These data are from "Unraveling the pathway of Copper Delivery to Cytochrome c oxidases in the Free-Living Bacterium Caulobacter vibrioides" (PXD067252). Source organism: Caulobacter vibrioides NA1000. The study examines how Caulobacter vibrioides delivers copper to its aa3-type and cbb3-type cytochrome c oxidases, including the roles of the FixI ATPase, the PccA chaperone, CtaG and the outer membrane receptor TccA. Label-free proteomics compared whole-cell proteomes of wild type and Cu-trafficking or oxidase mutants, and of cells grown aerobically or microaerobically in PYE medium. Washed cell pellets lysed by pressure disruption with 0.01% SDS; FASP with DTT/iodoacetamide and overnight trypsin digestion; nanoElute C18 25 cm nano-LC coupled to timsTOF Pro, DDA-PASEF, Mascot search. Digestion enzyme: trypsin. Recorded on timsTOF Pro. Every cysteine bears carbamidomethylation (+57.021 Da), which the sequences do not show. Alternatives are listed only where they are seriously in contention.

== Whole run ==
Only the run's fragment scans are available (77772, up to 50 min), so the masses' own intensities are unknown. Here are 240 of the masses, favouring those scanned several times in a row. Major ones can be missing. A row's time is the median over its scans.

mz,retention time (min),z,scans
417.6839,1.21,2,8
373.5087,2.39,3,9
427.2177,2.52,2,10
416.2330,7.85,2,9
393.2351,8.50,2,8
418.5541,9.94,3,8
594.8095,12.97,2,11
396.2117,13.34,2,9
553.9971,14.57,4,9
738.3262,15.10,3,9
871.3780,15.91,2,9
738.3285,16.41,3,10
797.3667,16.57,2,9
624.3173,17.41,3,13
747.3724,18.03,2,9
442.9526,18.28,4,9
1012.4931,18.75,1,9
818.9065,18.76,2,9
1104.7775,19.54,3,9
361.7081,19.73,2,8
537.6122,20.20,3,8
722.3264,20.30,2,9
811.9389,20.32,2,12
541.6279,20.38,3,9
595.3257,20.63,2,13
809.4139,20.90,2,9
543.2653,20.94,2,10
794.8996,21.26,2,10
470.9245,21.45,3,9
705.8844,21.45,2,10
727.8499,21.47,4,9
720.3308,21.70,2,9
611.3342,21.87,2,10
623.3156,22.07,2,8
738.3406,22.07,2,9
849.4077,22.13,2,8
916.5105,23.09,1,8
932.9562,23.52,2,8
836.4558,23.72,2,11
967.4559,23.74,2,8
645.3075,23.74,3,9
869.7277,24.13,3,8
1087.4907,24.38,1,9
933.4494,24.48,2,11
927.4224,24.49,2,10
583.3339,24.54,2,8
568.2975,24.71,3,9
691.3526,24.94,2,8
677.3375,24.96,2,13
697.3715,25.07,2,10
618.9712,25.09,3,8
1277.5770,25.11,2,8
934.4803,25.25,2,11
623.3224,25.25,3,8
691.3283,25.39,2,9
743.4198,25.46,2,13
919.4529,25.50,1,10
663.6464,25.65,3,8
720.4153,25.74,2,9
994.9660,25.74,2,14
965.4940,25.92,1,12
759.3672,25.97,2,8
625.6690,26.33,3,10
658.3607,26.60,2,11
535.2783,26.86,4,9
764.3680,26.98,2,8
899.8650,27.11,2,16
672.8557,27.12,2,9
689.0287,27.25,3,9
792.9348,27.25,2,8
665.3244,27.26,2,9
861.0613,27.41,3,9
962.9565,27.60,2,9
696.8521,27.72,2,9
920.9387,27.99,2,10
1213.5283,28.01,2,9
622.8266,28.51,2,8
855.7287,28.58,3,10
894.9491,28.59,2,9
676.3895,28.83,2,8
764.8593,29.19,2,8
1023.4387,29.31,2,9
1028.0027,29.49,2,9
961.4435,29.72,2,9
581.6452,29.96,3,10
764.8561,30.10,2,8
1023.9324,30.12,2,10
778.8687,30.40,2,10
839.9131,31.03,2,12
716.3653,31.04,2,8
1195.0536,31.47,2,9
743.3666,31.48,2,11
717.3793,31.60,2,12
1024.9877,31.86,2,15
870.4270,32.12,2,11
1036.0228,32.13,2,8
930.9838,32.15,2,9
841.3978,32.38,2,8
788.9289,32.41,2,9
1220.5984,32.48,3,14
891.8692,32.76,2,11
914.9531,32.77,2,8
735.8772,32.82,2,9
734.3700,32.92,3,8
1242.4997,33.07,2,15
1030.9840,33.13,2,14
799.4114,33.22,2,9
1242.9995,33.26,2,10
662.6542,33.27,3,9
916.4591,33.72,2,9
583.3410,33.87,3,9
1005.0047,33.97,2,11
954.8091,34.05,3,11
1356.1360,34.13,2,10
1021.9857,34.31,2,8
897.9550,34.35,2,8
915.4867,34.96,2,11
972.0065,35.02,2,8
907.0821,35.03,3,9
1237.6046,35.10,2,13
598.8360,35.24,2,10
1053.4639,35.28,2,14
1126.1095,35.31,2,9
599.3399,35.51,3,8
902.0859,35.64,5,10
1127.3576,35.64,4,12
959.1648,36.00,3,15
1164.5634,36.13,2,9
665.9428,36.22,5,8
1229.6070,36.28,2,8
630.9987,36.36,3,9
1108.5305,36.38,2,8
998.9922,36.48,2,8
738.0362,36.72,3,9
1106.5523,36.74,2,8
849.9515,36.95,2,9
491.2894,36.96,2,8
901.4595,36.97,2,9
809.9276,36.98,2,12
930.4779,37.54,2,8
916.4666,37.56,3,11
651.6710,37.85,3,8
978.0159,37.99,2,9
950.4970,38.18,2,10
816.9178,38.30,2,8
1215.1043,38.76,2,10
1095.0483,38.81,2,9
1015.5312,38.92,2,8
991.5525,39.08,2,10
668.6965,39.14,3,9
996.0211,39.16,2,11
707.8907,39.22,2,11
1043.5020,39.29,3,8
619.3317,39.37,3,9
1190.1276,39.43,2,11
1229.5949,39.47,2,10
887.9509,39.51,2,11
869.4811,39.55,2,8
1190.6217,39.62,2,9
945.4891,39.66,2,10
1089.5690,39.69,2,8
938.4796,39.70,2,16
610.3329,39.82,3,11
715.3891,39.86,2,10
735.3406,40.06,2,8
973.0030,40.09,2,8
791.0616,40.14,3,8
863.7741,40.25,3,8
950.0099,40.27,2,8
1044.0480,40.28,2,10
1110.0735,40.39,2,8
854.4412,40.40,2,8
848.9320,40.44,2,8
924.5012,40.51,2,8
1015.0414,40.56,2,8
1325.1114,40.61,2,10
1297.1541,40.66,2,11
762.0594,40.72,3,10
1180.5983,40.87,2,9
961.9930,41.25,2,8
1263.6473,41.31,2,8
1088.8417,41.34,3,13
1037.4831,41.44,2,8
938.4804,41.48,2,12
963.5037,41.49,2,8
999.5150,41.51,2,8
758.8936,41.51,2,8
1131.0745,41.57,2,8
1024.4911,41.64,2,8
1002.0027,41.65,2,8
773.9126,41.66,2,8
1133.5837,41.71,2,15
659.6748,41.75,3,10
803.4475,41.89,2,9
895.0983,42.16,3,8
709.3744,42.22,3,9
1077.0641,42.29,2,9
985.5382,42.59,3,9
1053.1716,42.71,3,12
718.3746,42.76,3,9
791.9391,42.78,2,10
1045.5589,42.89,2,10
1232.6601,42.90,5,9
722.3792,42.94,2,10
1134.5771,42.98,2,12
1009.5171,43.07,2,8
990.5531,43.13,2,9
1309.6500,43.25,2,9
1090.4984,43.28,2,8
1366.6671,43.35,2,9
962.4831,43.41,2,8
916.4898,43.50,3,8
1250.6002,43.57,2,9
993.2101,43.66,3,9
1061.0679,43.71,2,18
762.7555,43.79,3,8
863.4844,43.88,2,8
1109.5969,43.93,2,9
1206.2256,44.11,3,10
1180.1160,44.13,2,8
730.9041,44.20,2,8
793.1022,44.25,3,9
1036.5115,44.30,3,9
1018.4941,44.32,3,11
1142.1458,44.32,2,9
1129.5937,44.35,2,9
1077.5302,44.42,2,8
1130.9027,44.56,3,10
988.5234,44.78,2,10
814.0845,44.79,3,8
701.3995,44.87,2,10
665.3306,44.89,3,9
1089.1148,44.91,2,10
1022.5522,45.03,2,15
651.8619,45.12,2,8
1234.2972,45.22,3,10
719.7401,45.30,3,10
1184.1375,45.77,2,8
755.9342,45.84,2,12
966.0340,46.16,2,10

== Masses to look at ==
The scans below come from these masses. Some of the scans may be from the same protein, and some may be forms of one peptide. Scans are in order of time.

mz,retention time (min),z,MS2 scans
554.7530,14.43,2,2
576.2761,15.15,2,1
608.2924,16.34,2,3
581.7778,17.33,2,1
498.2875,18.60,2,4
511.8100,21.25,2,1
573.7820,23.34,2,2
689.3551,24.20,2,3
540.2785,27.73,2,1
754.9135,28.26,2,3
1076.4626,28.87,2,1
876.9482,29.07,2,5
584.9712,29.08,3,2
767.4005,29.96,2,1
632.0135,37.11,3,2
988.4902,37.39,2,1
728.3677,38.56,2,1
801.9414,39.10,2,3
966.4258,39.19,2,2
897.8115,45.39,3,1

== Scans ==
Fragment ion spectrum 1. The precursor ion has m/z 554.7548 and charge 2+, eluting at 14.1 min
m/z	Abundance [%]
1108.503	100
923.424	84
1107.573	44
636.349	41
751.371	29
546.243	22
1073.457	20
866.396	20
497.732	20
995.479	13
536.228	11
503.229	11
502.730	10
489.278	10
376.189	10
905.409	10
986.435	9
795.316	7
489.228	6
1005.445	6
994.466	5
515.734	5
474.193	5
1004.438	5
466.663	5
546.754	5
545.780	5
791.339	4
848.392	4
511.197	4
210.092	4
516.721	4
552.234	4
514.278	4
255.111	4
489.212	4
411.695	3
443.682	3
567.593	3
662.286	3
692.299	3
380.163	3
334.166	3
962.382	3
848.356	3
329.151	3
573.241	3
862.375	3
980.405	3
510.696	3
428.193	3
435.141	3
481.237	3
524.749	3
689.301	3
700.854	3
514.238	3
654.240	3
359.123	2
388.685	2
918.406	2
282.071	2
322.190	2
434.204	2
Ranked matches:
1) NAGDDFREGK, 0.99
Source protein: Octaprenyl diphosphate synthase (CCNA_02198, A0A0H3C986)
Fragment annotation:
parent 1108.50
y8 923.42
y5 636.35
y6 751.37
parent-NH3++ 546.24
y7 866.40
y9++ 497.73
y4 489.28
y6++ 376.19
y8-H2O 905.41
y9 994.47
y7-H2O 848.39
b9 962.38

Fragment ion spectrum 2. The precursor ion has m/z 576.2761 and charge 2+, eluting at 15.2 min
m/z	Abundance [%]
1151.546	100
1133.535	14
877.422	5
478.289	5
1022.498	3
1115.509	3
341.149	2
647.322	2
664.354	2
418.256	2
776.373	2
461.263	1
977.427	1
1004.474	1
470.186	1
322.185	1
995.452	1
Ranked matches:
1) EQTEADFRR, 0.99
Source protein: Octaprenyl diphosphate synthase (CCNA_02198, A0A0H3C986)
Fragment annotation:
parent 1151.55
y7-NH3 877.42
y3 478.29
y8 1022.50
b3-H2O 341.15
y5-NH3 647.32
y5 664.35
y6-NH3 776.37
y3-NH3 461.26
b8 977.43
y8-H2O 1004.47
b4-H2O 470.19

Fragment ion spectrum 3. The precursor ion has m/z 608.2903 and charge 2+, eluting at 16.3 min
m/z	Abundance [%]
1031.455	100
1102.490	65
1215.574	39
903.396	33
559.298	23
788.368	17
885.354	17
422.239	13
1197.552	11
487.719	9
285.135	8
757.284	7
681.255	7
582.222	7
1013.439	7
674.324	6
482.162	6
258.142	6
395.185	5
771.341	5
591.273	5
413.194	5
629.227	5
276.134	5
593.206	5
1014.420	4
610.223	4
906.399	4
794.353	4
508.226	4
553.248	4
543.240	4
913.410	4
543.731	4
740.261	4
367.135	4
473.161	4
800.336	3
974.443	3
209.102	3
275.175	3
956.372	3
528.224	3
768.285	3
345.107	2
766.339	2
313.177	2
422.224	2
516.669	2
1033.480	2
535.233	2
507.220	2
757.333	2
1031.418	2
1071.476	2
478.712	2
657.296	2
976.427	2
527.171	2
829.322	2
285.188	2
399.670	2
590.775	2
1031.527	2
Ranked matches:
1) LAGADNDHFQK, 0.99
Source protein: Octaprenyl diphosphate synthase (CCNA_02198, A0A0H3C986)
Fragment annotation:
y9 1031.46
y10 1102.49
parent 1215.57
y7 903.40
y4 559.30
y6 788.37
y3 422.24
y8++ 487.72
internal-HF 285.14
y9-H2O 1013.44
y5 674.32
internal-DNDH 482.16
y2-NH3 258.14
y6-NH3 771.34
internal-HFQ 413.19
internal-FQ 276.13
y9-NH3 1014.42
y10-NH3++ 543.24
internal-NDH 367.14
y8 974.44
y2 275.18
internal-DND 345.11
b10++ 535.23
y9-H2O++ 507.22
y8-H2O++ 478.71

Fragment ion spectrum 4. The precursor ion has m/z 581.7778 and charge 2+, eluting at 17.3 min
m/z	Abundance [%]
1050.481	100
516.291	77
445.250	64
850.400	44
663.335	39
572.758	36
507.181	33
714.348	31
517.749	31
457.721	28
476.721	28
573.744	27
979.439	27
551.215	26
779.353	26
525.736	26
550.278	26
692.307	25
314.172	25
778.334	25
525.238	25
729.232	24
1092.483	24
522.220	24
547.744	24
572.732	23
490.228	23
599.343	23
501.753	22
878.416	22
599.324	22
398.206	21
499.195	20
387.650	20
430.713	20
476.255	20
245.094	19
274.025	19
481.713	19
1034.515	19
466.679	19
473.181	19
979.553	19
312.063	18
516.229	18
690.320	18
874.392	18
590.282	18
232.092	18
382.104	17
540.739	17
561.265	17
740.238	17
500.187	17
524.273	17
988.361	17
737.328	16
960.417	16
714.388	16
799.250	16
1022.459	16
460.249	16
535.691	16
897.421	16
Ranked matches:
1) LAEADM(ox)AGVNR, 0.99
Source protein: Octaprenyl diphosphate synthase (CCNA_02198, A0A0H3C986)
Fragment annotation:
y5 516.29
y4 445.25
y6 663.34
y10++ isotope 525.74
b3 314.17
y10++ 525.24
y6-CH4SO 599.32
y10-H2O++ 516.23
b9 874.39
y9-H2O 960.42

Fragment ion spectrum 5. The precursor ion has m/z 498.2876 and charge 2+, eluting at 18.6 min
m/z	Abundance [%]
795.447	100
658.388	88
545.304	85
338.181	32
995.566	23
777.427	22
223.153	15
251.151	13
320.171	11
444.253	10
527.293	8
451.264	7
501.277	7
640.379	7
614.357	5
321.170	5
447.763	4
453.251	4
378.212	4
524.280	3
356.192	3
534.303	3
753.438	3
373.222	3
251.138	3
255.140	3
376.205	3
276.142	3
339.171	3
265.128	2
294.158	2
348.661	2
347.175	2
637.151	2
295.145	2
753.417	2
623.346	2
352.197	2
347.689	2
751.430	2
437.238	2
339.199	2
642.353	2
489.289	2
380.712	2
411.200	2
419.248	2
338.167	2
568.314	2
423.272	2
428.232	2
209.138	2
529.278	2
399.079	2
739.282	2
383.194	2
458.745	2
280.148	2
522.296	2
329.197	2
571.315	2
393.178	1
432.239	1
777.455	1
Ranked matches:
1) TVHLTATPR, 0.99
Source protein: Metalloprotease MmpA (mmpA, Q9A710)
Fragment annotation:
y7 795.45
y6 658.39
y5 545.30
b3 338.18
parent 995.57
y7-H2O 777.43
internal-HL-CO 223.15
internal-HL 251.15
b3-H2O 320.17
y4 444.25
y5-H2O 527.29
b4 451.26
y6-H2O 640.38
y8++ 447.76
y3-NH3 356.19
b5-H2O 534.30
y3 373.22
b6 623.35
internal-HLT 352.20
parent-H2O++ 489.29
a4 423.27

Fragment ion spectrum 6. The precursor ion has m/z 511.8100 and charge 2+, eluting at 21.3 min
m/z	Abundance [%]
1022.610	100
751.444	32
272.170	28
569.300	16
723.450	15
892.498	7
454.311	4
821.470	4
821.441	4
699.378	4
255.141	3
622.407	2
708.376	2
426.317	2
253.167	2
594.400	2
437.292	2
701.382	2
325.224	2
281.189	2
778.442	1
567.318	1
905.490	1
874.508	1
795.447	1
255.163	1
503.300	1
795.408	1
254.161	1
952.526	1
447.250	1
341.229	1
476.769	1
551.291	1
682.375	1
Ranked matches:
1) IALRPAEPR, 0.90
Source protein: S-adenosylmethionine:tRNA ribosyltransferase-isomerase (queA, B8GVF3)
Fragment annotation:
parent 1022.61
b7 751.44
y2 272.17
y5 569.30
a7 723.45
y8-NH3 892.50
b4 454.31
y2-NH3 255.14
b6 622.41
y6-NH3 708.38
a4 426.32
y2-H2O 254.16
internal-ALR 341.23
y5-H2O 551.29

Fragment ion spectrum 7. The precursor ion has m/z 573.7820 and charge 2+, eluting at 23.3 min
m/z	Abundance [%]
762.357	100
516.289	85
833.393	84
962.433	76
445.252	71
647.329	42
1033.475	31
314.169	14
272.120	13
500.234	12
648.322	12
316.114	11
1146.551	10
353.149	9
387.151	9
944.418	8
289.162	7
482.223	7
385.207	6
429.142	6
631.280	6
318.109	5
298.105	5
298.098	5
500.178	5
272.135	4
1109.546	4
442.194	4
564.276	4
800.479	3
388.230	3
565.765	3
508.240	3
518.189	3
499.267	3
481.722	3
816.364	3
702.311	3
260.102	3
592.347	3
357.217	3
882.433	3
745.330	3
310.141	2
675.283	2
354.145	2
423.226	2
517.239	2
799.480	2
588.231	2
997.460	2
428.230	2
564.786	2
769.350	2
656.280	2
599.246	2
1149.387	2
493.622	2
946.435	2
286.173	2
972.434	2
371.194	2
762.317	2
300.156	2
Against scan 4, this peptide measures about 15.99 Da lighter. Recurring here: scan 4's b3, y4 and y5. Moved by the same mass, divided by the ion's charge: scan 4's y6 to 647.33, y10++ to 517.24.
Ranked matches:
1) LAEADMAGVNR, 0.99
Source protein: Octaprenyl diphosphate synthase (CCNA_02198, A0A0H3C986)
Fragment annotation:
y7 762.36
y5 516.29
y8 833.39
y9 962.43
y4 445.25
y6 647.33
y10 1033.48
b3 314.17
b5 500.23
internal-EAD 316.11
parent 1146.55
internal-AEAD 387.15
y9-H2O 944.42
y2 289.16
b5-H2O 482.22
b4 385.21
b6 631.28
internal-ADM 318.11
internal-EAD-H2O 298.11
y2-NH3 272.14
y3 388.23
y10-H2O++ 508.24
y5-NH3 499.27
y9++ 481.72
y8-NH3 816.36
b7 702.31
y7-NH3 745.33
y10++ 517.24
y4-NH3 428.23
a3 286.17

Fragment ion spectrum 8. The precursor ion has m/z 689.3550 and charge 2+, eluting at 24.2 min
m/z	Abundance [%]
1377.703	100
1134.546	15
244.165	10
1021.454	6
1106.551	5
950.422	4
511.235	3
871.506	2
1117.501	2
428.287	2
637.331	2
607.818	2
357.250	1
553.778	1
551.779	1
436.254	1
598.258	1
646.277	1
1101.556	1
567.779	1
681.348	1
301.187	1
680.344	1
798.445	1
Ranked matches:
1) YLDDSRAEALPK, 0.99
Source protein: 2,3-bisphosphoglycerate-dependent phosphoglycerate mutase (gpmA, B8GYN6)
Fragment annotation:
parent 1377.70
b10 1134.55
y2 244.17
b9 1021.45
a10 1106.55
b8 950.42
b9++ 511.24
y8 871.51
y4 428.29
y11++ 607.82
y3 357.25
y8++ 436.25
y10 1101.56
b10++ 567.78
parent-H2O++ 680.34

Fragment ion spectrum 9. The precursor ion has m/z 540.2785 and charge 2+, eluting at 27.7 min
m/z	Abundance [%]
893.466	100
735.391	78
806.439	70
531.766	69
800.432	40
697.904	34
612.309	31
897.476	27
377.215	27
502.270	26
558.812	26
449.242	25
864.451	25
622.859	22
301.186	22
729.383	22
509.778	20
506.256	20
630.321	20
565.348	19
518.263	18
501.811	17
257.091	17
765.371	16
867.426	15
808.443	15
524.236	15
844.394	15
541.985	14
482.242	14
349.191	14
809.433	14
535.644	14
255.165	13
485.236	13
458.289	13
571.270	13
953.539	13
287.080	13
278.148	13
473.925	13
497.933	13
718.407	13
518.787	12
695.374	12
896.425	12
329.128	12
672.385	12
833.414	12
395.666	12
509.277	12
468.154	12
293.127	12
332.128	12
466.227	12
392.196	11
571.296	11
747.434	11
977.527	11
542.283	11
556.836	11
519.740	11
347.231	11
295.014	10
Ranked matches:
1) WSAFMRPGK, 0.98
Source protein: S-adenosylmethionine:tRNA ribosyltransferase-isomerase (queA, B8GVF3)
Fragment annotation:
y8 893.47
y6 735.39
y7 806.44
parent-NH3++ 531.77
y3 301.19
internal-AFMR 506.26
y5-NH3 571.30

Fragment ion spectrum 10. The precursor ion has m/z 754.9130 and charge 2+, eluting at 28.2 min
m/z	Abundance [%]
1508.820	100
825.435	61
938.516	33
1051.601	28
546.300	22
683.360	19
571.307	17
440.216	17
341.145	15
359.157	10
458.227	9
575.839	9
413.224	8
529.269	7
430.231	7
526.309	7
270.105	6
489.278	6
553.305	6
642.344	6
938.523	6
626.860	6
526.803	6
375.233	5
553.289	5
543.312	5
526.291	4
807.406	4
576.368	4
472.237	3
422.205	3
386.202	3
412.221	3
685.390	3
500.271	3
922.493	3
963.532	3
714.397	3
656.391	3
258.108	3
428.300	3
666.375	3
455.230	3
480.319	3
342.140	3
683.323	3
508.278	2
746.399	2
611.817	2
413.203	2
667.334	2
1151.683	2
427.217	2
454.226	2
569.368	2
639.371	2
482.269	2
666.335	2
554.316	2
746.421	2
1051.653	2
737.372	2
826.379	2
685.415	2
Ranked matches:
1) AGETVLIAAHGNSLR, 0.99
Source protein: 2,3-bisphosphoglycerate-dependent phosphoglycerate mutase (gpmA, B8GYN6)
Fragment annotation:
parent 1508.82
y8 825.44
y9 938.52
y10 1051.60
y5 546.30
y6 683.36
b6 571.31
b5-H2O 440.22
b4-H2O 341.15
b4 359.16
b5 458.23
y11++ 575.84
y8++ 413.22
y5-NH3 529.27
a5 430.23
y10++ 526.31
y4 489.28
b6-H2O 553.31
y3 375.23
a6 543.31
b10 963.53
b3 258.11
b7-H2O 666.38
parent-NH3++ 746.40
b10++ 482.27
y6-NH3 666.34
y7-NH3 737.37

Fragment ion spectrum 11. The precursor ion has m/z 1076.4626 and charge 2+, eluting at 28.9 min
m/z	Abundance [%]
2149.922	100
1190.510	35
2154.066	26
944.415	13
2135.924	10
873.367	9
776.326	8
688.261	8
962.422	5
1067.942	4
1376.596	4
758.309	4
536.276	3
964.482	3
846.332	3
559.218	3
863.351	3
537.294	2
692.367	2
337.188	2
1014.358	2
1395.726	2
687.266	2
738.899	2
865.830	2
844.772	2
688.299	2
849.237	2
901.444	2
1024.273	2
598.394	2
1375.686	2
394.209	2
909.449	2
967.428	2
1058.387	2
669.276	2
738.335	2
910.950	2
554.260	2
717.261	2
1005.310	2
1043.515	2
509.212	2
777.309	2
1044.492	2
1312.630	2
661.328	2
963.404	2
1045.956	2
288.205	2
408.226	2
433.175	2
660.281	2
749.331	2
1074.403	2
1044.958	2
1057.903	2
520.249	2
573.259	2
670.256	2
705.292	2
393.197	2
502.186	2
Ranked matches:
1) FAGDENAASVPDQNDLDAM(ox)R, 0.90
Source protein: Metalloprotease MmpA (mmpA, Q9A710)
Fragment annotation:
y10 1190.51
b10-H2O 944.42
b8 776.33
b7-NH3 688.26
b10 962.42
parent-NH3++ 1067.94
y12 1376.60
b8-H2O 758.31
b9-NH3 846.33
b9 863.35
b7-H2O 687.27
y18++ 967.43
b7 705.29
y3 393.20
b5-H2O 502.19

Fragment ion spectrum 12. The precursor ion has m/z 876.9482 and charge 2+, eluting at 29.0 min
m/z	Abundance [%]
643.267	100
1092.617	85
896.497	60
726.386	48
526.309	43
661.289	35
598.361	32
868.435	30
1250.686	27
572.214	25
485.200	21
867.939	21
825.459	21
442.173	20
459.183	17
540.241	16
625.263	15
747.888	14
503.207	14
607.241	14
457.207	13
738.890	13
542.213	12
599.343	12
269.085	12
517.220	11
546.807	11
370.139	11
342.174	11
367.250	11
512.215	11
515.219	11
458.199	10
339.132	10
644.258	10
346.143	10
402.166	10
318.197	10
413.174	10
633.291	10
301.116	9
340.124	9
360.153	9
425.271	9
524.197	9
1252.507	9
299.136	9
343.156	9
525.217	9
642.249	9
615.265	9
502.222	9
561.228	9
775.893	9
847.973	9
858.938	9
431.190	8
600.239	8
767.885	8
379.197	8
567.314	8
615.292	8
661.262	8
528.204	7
Ranked matches:
1) TTGGADGTPVAVEATLHR, 0.90
Source protein: S-adenosylmethionine:tRNA ribosyltransferase-isomerase (queA, B8GVF3)
Fragment annotation:
b8-H2O 643.27
y10 1092.62
y8 896.50
y6 726.39
y4 526.31
b8 661.29
parent-NH3++ 868.44
y12 1250.69
b6-H2O 485.20
parent-H2O++ 867.94
y7 825.46
b6 503.21
y15-NH3++ 738.89
b7-H2O 542.21
y10++ 546.81
internal-GGAD 301.12
b4-H2O 299.14
y16++ 775.89
internal-PVAVEA 567.31

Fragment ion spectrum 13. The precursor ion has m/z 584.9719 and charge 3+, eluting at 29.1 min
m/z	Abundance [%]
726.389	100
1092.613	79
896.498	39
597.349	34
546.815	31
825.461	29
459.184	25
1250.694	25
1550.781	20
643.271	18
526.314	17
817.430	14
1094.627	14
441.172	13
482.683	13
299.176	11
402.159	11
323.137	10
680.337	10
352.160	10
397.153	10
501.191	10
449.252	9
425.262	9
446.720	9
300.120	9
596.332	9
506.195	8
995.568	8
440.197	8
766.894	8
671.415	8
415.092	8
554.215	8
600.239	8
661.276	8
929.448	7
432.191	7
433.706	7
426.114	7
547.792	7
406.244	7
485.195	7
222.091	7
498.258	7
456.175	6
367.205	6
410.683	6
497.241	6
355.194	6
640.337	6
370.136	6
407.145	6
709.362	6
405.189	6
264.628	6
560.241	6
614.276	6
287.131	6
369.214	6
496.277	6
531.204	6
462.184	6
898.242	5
Same neutral mass as scan 12, in a different charge state and at about the same time. The peaks in common include scan 12's b8, y4, y6, y7, y8, y10, y10++ and y12.
Ranked matches:
1) TTGGADGTPVAVEATLHR, 0.90
Source protein: S-adenosylmethionine:tRNA ribosyltransferase-isomerase (queA, B8GVF3)
Fragment annotation:
y6 726.39
y10 1092.61
y8 896.50
y5 597.35
y10++ 546.82
y7 825.46
y12 1250.69
y16 1550.78
b8-H2O 643.27
y4 526.31
y17-H2O++ 817.43
y5++ 299.18
y3 425.26
y9 995.57
y16-H2O++ 766.89
b8 661.28
b6-H2O 485.20
y6-NH3 709.36
b7 560.24
internal-TPVA 369.21
internal-PVAVE 496.28

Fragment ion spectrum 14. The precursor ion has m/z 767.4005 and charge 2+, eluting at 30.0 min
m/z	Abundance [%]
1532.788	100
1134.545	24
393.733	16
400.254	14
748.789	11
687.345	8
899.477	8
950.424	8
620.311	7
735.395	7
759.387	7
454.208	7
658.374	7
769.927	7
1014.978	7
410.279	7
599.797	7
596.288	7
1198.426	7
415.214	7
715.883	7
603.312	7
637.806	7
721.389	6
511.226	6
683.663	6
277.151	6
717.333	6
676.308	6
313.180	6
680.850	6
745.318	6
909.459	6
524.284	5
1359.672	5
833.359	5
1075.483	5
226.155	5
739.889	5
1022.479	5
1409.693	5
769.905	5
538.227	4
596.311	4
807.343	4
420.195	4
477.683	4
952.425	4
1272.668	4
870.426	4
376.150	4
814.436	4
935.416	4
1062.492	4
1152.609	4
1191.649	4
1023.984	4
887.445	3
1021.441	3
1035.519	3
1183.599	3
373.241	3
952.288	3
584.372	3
Relative to scan 8, this peptide measures about 156.09 Da heavier. Recurring here: scan 8's b8, b9, b9++ and b10. Shifted by that mass: scan 8's y2 to 400.25 (y4 here), y4 to 584.37 (y6 here).
Ranked matches:
1) YLDDSRAEALPKVG, 0.90
Source protein: 2,3-bisphosphoglycerate-dependent phosphoglycerate mutase (gpmA, B8GYN6)
Fragment annotation:
b10 1134.55
y4 400.25
b8 950.42
y12-H2O++ 620.31
b9++ 511.23
b2 277.15
b12 1359.67
b9 1021.44
y6 584.37

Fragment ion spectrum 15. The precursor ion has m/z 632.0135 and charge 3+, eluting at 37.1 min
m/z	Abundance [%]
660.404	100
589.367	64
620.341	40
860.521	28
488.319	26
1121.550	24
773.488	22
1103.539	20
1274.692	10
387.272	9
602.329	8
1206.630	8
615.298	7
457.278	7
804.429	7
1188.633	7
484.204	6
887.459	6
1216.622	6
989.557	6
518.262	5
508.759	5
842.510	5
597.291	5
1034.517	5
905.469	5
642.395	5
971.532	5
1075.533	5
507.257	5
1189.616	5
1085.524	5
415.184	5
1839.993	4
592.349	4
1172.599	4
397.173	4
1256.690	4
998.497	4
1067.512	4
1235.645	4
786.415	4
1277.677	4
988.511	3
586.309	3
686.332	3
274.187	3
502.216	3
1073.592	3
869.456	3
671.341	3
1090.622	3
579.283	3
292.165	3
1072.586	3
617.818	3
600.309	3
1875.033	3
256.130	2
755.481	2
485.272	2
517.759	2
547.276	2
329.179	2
Ranked matches:
1) YKGASLPSTESLATTLVR, 0.99
Source protein: 2,3-bisphosphoglycerate-dependent phosphoglycerate mutase (gpmA, B8GYN6)
Fragment annotation:
y6 660.40
y5 589.37
b6 620.34
y8 860.52
y4 488.32
b11 1121.55
y7 773.49
b11-H2O 1103.54
y12 1274.69
y3 387.27
b6-H2O 602.33
internal-PSTESL 615.30
b8 804.43
b9-H2O 887.46
b12-H2O 1216.62
y9 989.56
b10-H2O++ 508.76
y8-H2O 842.51
b10 1034.52
b9 905.47
y6-H2O 642.40
b5 507.26
internal-PSTE 415.18
a6 592.35
y12-H2O 1256.69
b8-H2O 786.42
y2 274.19
internal-PSTES 502.22
y10-NH3 1073.59
y10 1090.62
b2 292.17
b12++ 617.82
y7-H2O 755.48
b10++ 517.76
internal-GASL 329.18

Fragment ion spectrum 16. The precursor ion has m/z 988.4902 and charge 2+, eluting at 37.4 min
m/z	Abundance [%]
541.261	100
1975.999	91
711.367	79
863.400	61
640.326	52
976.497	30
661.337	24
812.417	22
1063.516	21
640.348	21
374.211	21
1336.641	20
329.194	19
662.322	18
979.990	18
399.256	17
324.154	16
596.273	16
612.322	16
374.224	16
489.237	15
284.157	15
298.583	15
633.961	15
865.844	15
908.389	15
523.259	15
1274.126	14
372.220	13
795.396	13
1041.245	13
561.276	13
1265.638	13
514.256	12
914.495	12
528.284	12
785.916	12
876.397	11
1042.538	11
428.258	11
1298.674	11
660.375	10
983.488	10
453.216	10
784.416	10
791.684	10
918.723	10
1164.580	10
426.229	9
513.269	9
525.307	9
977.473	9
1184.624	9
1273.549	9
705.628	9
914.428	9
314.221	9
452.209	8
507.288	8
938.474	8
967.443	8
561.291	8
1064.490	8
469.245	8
Ranked matches:
1) DPVTGAVATTSIAMTADQAR, 0.99
Source protein: Aldehyde dehydrogenase (CCNA_02485, A0A0H3C9W8)
Fragment annotation:
b6 541.26
b8 711.37
y8 863.40
b7 640.33
y9 976.50
y6 661.34
b9 812.42
y10 1063.52
y3 374.21
y13 1336.64
parent-NH3++ 979.99
y4 489.24
a3 284.16
b6-H2O 523.26
y12 1265.64
a9 784.42
y11 1164.58
a6 513.27
b13 1184.62
b5-H2O 452.21

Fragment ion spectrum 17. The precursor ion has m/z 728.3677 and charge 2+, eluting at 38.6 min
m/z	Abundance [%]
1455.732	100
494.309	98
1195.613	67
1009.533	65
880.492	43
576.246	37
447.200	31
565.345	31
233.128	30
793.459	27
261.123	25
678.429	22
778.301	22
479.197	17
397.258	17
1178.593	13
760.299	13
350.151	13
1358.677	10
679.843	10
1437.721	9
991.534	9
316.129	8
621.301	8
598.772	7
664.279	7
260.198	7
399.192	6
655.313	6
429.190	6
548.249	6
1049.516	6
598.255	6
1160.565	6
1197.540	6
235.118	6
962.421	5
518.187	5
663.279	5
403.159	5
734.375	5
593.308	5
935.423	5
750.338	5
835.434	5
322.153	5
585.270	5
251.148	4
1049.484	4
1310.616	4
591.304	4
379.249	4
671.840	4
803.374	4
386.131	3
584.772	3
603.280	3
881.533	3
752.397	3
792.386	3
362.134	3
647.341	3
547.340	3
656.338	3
Ranked matches:
1) PYWESDIAPHLK, 0.99
Source protein: 2,3-bisphosphoglycerate-dependent phosphoglycerate mutase (gpmA, B8GYN6)
Fragment annotation:
parent 1455.73
y4 494.31
y10 1195.61
y9 1009.53
y8 880.49
b4 576.25
b3 447.20
y5 565.35
a2 233.13
y7 793.46
b2 261.12
y6 678.43
b6 778.30
y3 397.26
y10-NH3 1178.59
b6-H2O 760.30
internal-YW 350.15
y11 1358.68
y11++ 679.84
y9-H2O 991.53
internal-WE 316.13
b10++ 598.77
y2 260.20
b11++ 655.31
b3-H2O 429.19
a4 548.25
internal-PH 235.12
b8 962.42
internal-WESD 518.19
b5 663.28
internal-WES 403.16
internal-YW-CO 322.15

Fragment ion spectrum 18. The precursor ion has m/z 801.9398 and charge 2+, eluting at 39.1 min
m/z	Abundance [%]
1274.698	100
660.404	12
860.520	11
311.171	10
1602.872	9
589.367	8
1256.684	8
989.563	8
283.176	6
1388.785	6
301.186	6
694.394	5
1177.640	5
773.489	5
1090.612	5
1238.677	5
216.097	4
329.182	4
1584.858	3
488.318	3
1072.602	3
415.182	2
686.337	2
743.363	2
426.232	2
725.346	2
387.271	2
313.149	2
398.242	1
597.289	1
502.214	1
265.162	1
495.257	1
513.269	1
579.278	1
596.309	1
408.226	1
Relative to scan 15, the neutral mass is about 291.15 Da lighter. Shared peaks include scan 15's y4, y5, y6, y7, y8, y9, y10 and y12. Shifted by that mass: that scan's b5 to 216.10 (b3 here), b6 to 329.18 (b4 here), b8 to 513.27 (b6 here), b10 to 743.36 (b8 here).
Ranked matches:
1) GASLPSTESLATTLVR, 0.99
Source protein: 2,3-bisphosphoglycerate-dependent phosphoglycerate mutase (gpmA, B8GYN6)
Fragment annotation:
y12 1274.70
y6 660.40
y8 860.52
b4-H2O 311.17
parent 1602.87
y5 589.37
y12-H2O 1256.68
y9 989.56
a4 301.19
y13++ 694.39
y11 1177.64
y7 773.49
y10 1090.61
b3 216.10
b4 329.18
y4 488.32
y10-H2O 1072.60
internal-PSTE 415.18
b8 743.36
b5 426.23
b8-H2O 725.35
y3 387.27
a5 398.24
internal-PSTES 502.21
b6-H2O 495.26
b6 513.27
b7-H2O 596.31
b5-H2O 408.23

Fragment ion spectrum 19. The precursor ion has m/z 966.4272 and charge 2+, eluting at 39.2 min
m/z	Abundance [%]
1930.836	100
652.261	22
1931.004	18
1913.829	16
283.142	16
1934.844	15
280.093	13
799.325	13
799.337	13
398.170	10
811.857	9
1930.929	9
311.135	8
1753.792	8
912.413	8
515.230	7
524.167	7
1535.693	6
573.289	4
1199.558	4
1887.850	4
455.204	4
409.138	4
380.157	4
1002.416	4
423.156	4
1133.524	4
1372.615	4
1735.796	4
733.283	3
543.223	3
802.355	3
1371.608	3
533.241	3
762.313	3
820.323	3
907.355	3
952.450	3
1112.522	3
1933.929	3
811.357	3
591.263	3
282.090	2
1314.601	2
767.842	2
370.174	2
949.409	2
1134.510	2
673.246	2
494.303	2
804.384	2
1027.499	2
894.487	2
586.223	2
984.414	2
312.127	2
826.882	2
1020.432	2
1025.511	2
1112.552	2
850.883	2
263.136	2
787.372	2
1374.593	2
Ranked matches:
1) FYSYGDSSLLFKDETC, 0.99
Source protein: S-adenosylmethionine:tRNA ribosyltransferase-isomerase (queA, B8GVF3)
Fragment annotation:
y5 652.26
a2 283.14
y2 280.09
y6 799.33
b3 398.17
b2 311.14
b15 1753.79
y7 912.41
y4 524.17
y10 1199.56
y3 409.14
b3-H2O 380.16
b9-H2O 1002.42
b10 1133.52
y12 isotope 1372.62
b15-H2O 1735.80
b6 733.28
b4-H2O 543.22
y14-H2O++ 802.36
y12 1371.61
b7 820.32
b8 907.36
y9 1112.52
y14++ 811.36
y11 1314.60
y13++ 767.84
a3 370.17
b14++ 826.88
b9 1020.43
y8 1025.51

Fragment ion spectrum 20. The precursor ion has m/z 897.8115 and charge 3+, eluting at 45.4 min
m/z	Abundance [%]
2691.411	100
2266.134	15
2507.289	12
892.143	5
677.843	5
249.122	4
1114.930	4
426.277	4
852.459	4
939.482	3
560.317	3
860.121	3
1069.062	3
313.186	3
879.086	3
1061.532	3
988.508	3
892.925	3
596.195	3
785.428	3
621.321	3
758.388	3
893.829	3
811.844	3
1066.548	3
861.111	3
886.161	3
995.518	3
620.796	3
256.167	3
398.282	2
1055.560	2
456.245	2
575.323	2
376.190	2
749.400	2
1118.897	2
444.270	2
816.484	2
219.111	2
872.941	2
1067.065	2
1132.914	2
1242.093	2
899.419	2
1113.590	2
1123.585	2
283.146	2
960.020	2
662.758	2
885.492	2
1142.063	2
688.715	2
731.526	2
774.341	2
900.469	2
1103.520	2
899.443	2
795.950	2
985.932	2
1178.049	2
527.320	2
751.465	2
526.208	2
Ranked matches:
1) LAAAVEFIHTATLLHDDVVDGSQLR, 0.90
Source protein: Octaprenyl diphosphate synthase (CCNA_02198, A0A0H3C986)
Fragment annotation:
parent 2691.41
y20 2266.13
y23 2507.29
parent-NH3+++ 892.14
b5 426.28
b16++ 852.46
y5 560.32
y19++ 1069.06
internal-AAAV 313.19
y9 988.51
b20++ 1066.55
y18++ 995.52
y11++ 620.80
b3 256.17
internal-VEF 376.19
y10 1103.52

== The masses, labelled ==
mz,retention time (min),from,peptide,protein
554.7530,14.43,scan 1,NAGDDFREGK,Octaprenyl diphosphate synthase (A0A0H3C986)
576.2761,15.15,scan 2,EQTEADFRR,Octaprenyl diphosphate synthase (A0A0H3C986)
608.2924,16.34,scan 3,LAGADNDHFQK,Octaprenyl diphosphate synthase (A0A0H3C986)
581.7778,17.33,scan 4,LAEADM(ox)AGVNR,Octaprenyl diphosphate synthase (A0A0H3C986)
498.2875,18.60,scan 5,TVHLTATPR,mmpA
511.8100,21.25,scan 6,IALRPAEPR,queA
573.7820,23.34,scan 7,LAEADMAGVNR,Octaprenyl diphosphate synthase (A0A0H3C986)
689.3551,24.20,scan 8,YLDDSRAEALPK,gpmA
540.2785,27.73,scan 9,WSAFMRPGK,queA
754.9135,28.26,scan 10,AGETVLIAAHGNSLR,gpmA
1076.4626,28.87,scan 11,FAGDENAASVPDQNDLDAM(ox)R,mmpA
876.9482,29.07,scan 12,TTGGADGTPVAVEATLHR,queA
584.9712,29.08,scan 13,TTGGADGTPVAVEATLHR,queA
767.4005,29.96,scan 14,YLDDSRAEALPKVG,gpmA
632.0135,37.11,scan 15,YKGASLPSTESLATTLVR,gpmA
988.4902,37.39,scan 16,DPVTGAVATTSIAMTADQAR,Aldehyde dehydrogenase (A0A0H3C9W8)
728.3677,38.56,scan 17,PYWESDIAPHLK,gpmA
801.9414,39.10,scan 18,GASLPSTESLATTLVR,gpmA
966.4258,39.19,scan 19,FYSYGDSSLLFKDETC,queA
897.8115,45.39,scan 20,LAAAVEFIHTATLLHDDVVDGSQLR,Octaprenyl diphosphate synthase (A0A0H3C986)

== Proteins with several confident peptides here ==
- Scans 1, 2, 3, 4, 7 and 20: 5 peptides of Octaprenyl diphosphate synthase (CCNA_02198, A0A0H3C986). These scans cover residues 21-31, 70-105, 238-247 and 275-283 of its 336 residues.
- Scans 5 and 11: 2 peptides of Metalloprotease MmpA (mmpA, Q9A710). These scans cover residues 72-91 and 206-214 of its 398 residues.
- Scans 6, 9, 12, 13 and 19: 4 peptides of S-adenosylmethionine:tRNA ribosyltransferase-isomerase (queA, B8GVF3). These scans cover residues 15-23, 75-92, 99-107 and 351-366 of its 366 residues.
- Scans 8, 10, 14, 15, 17 and 18: 6 peptides of 2,3-bisphosphoglycerate-dependent phosphoglycerate mutase (gpmA, B8GYN6). These scans cover residues 138-155, 158-184 and 224-237 of its 237 residues.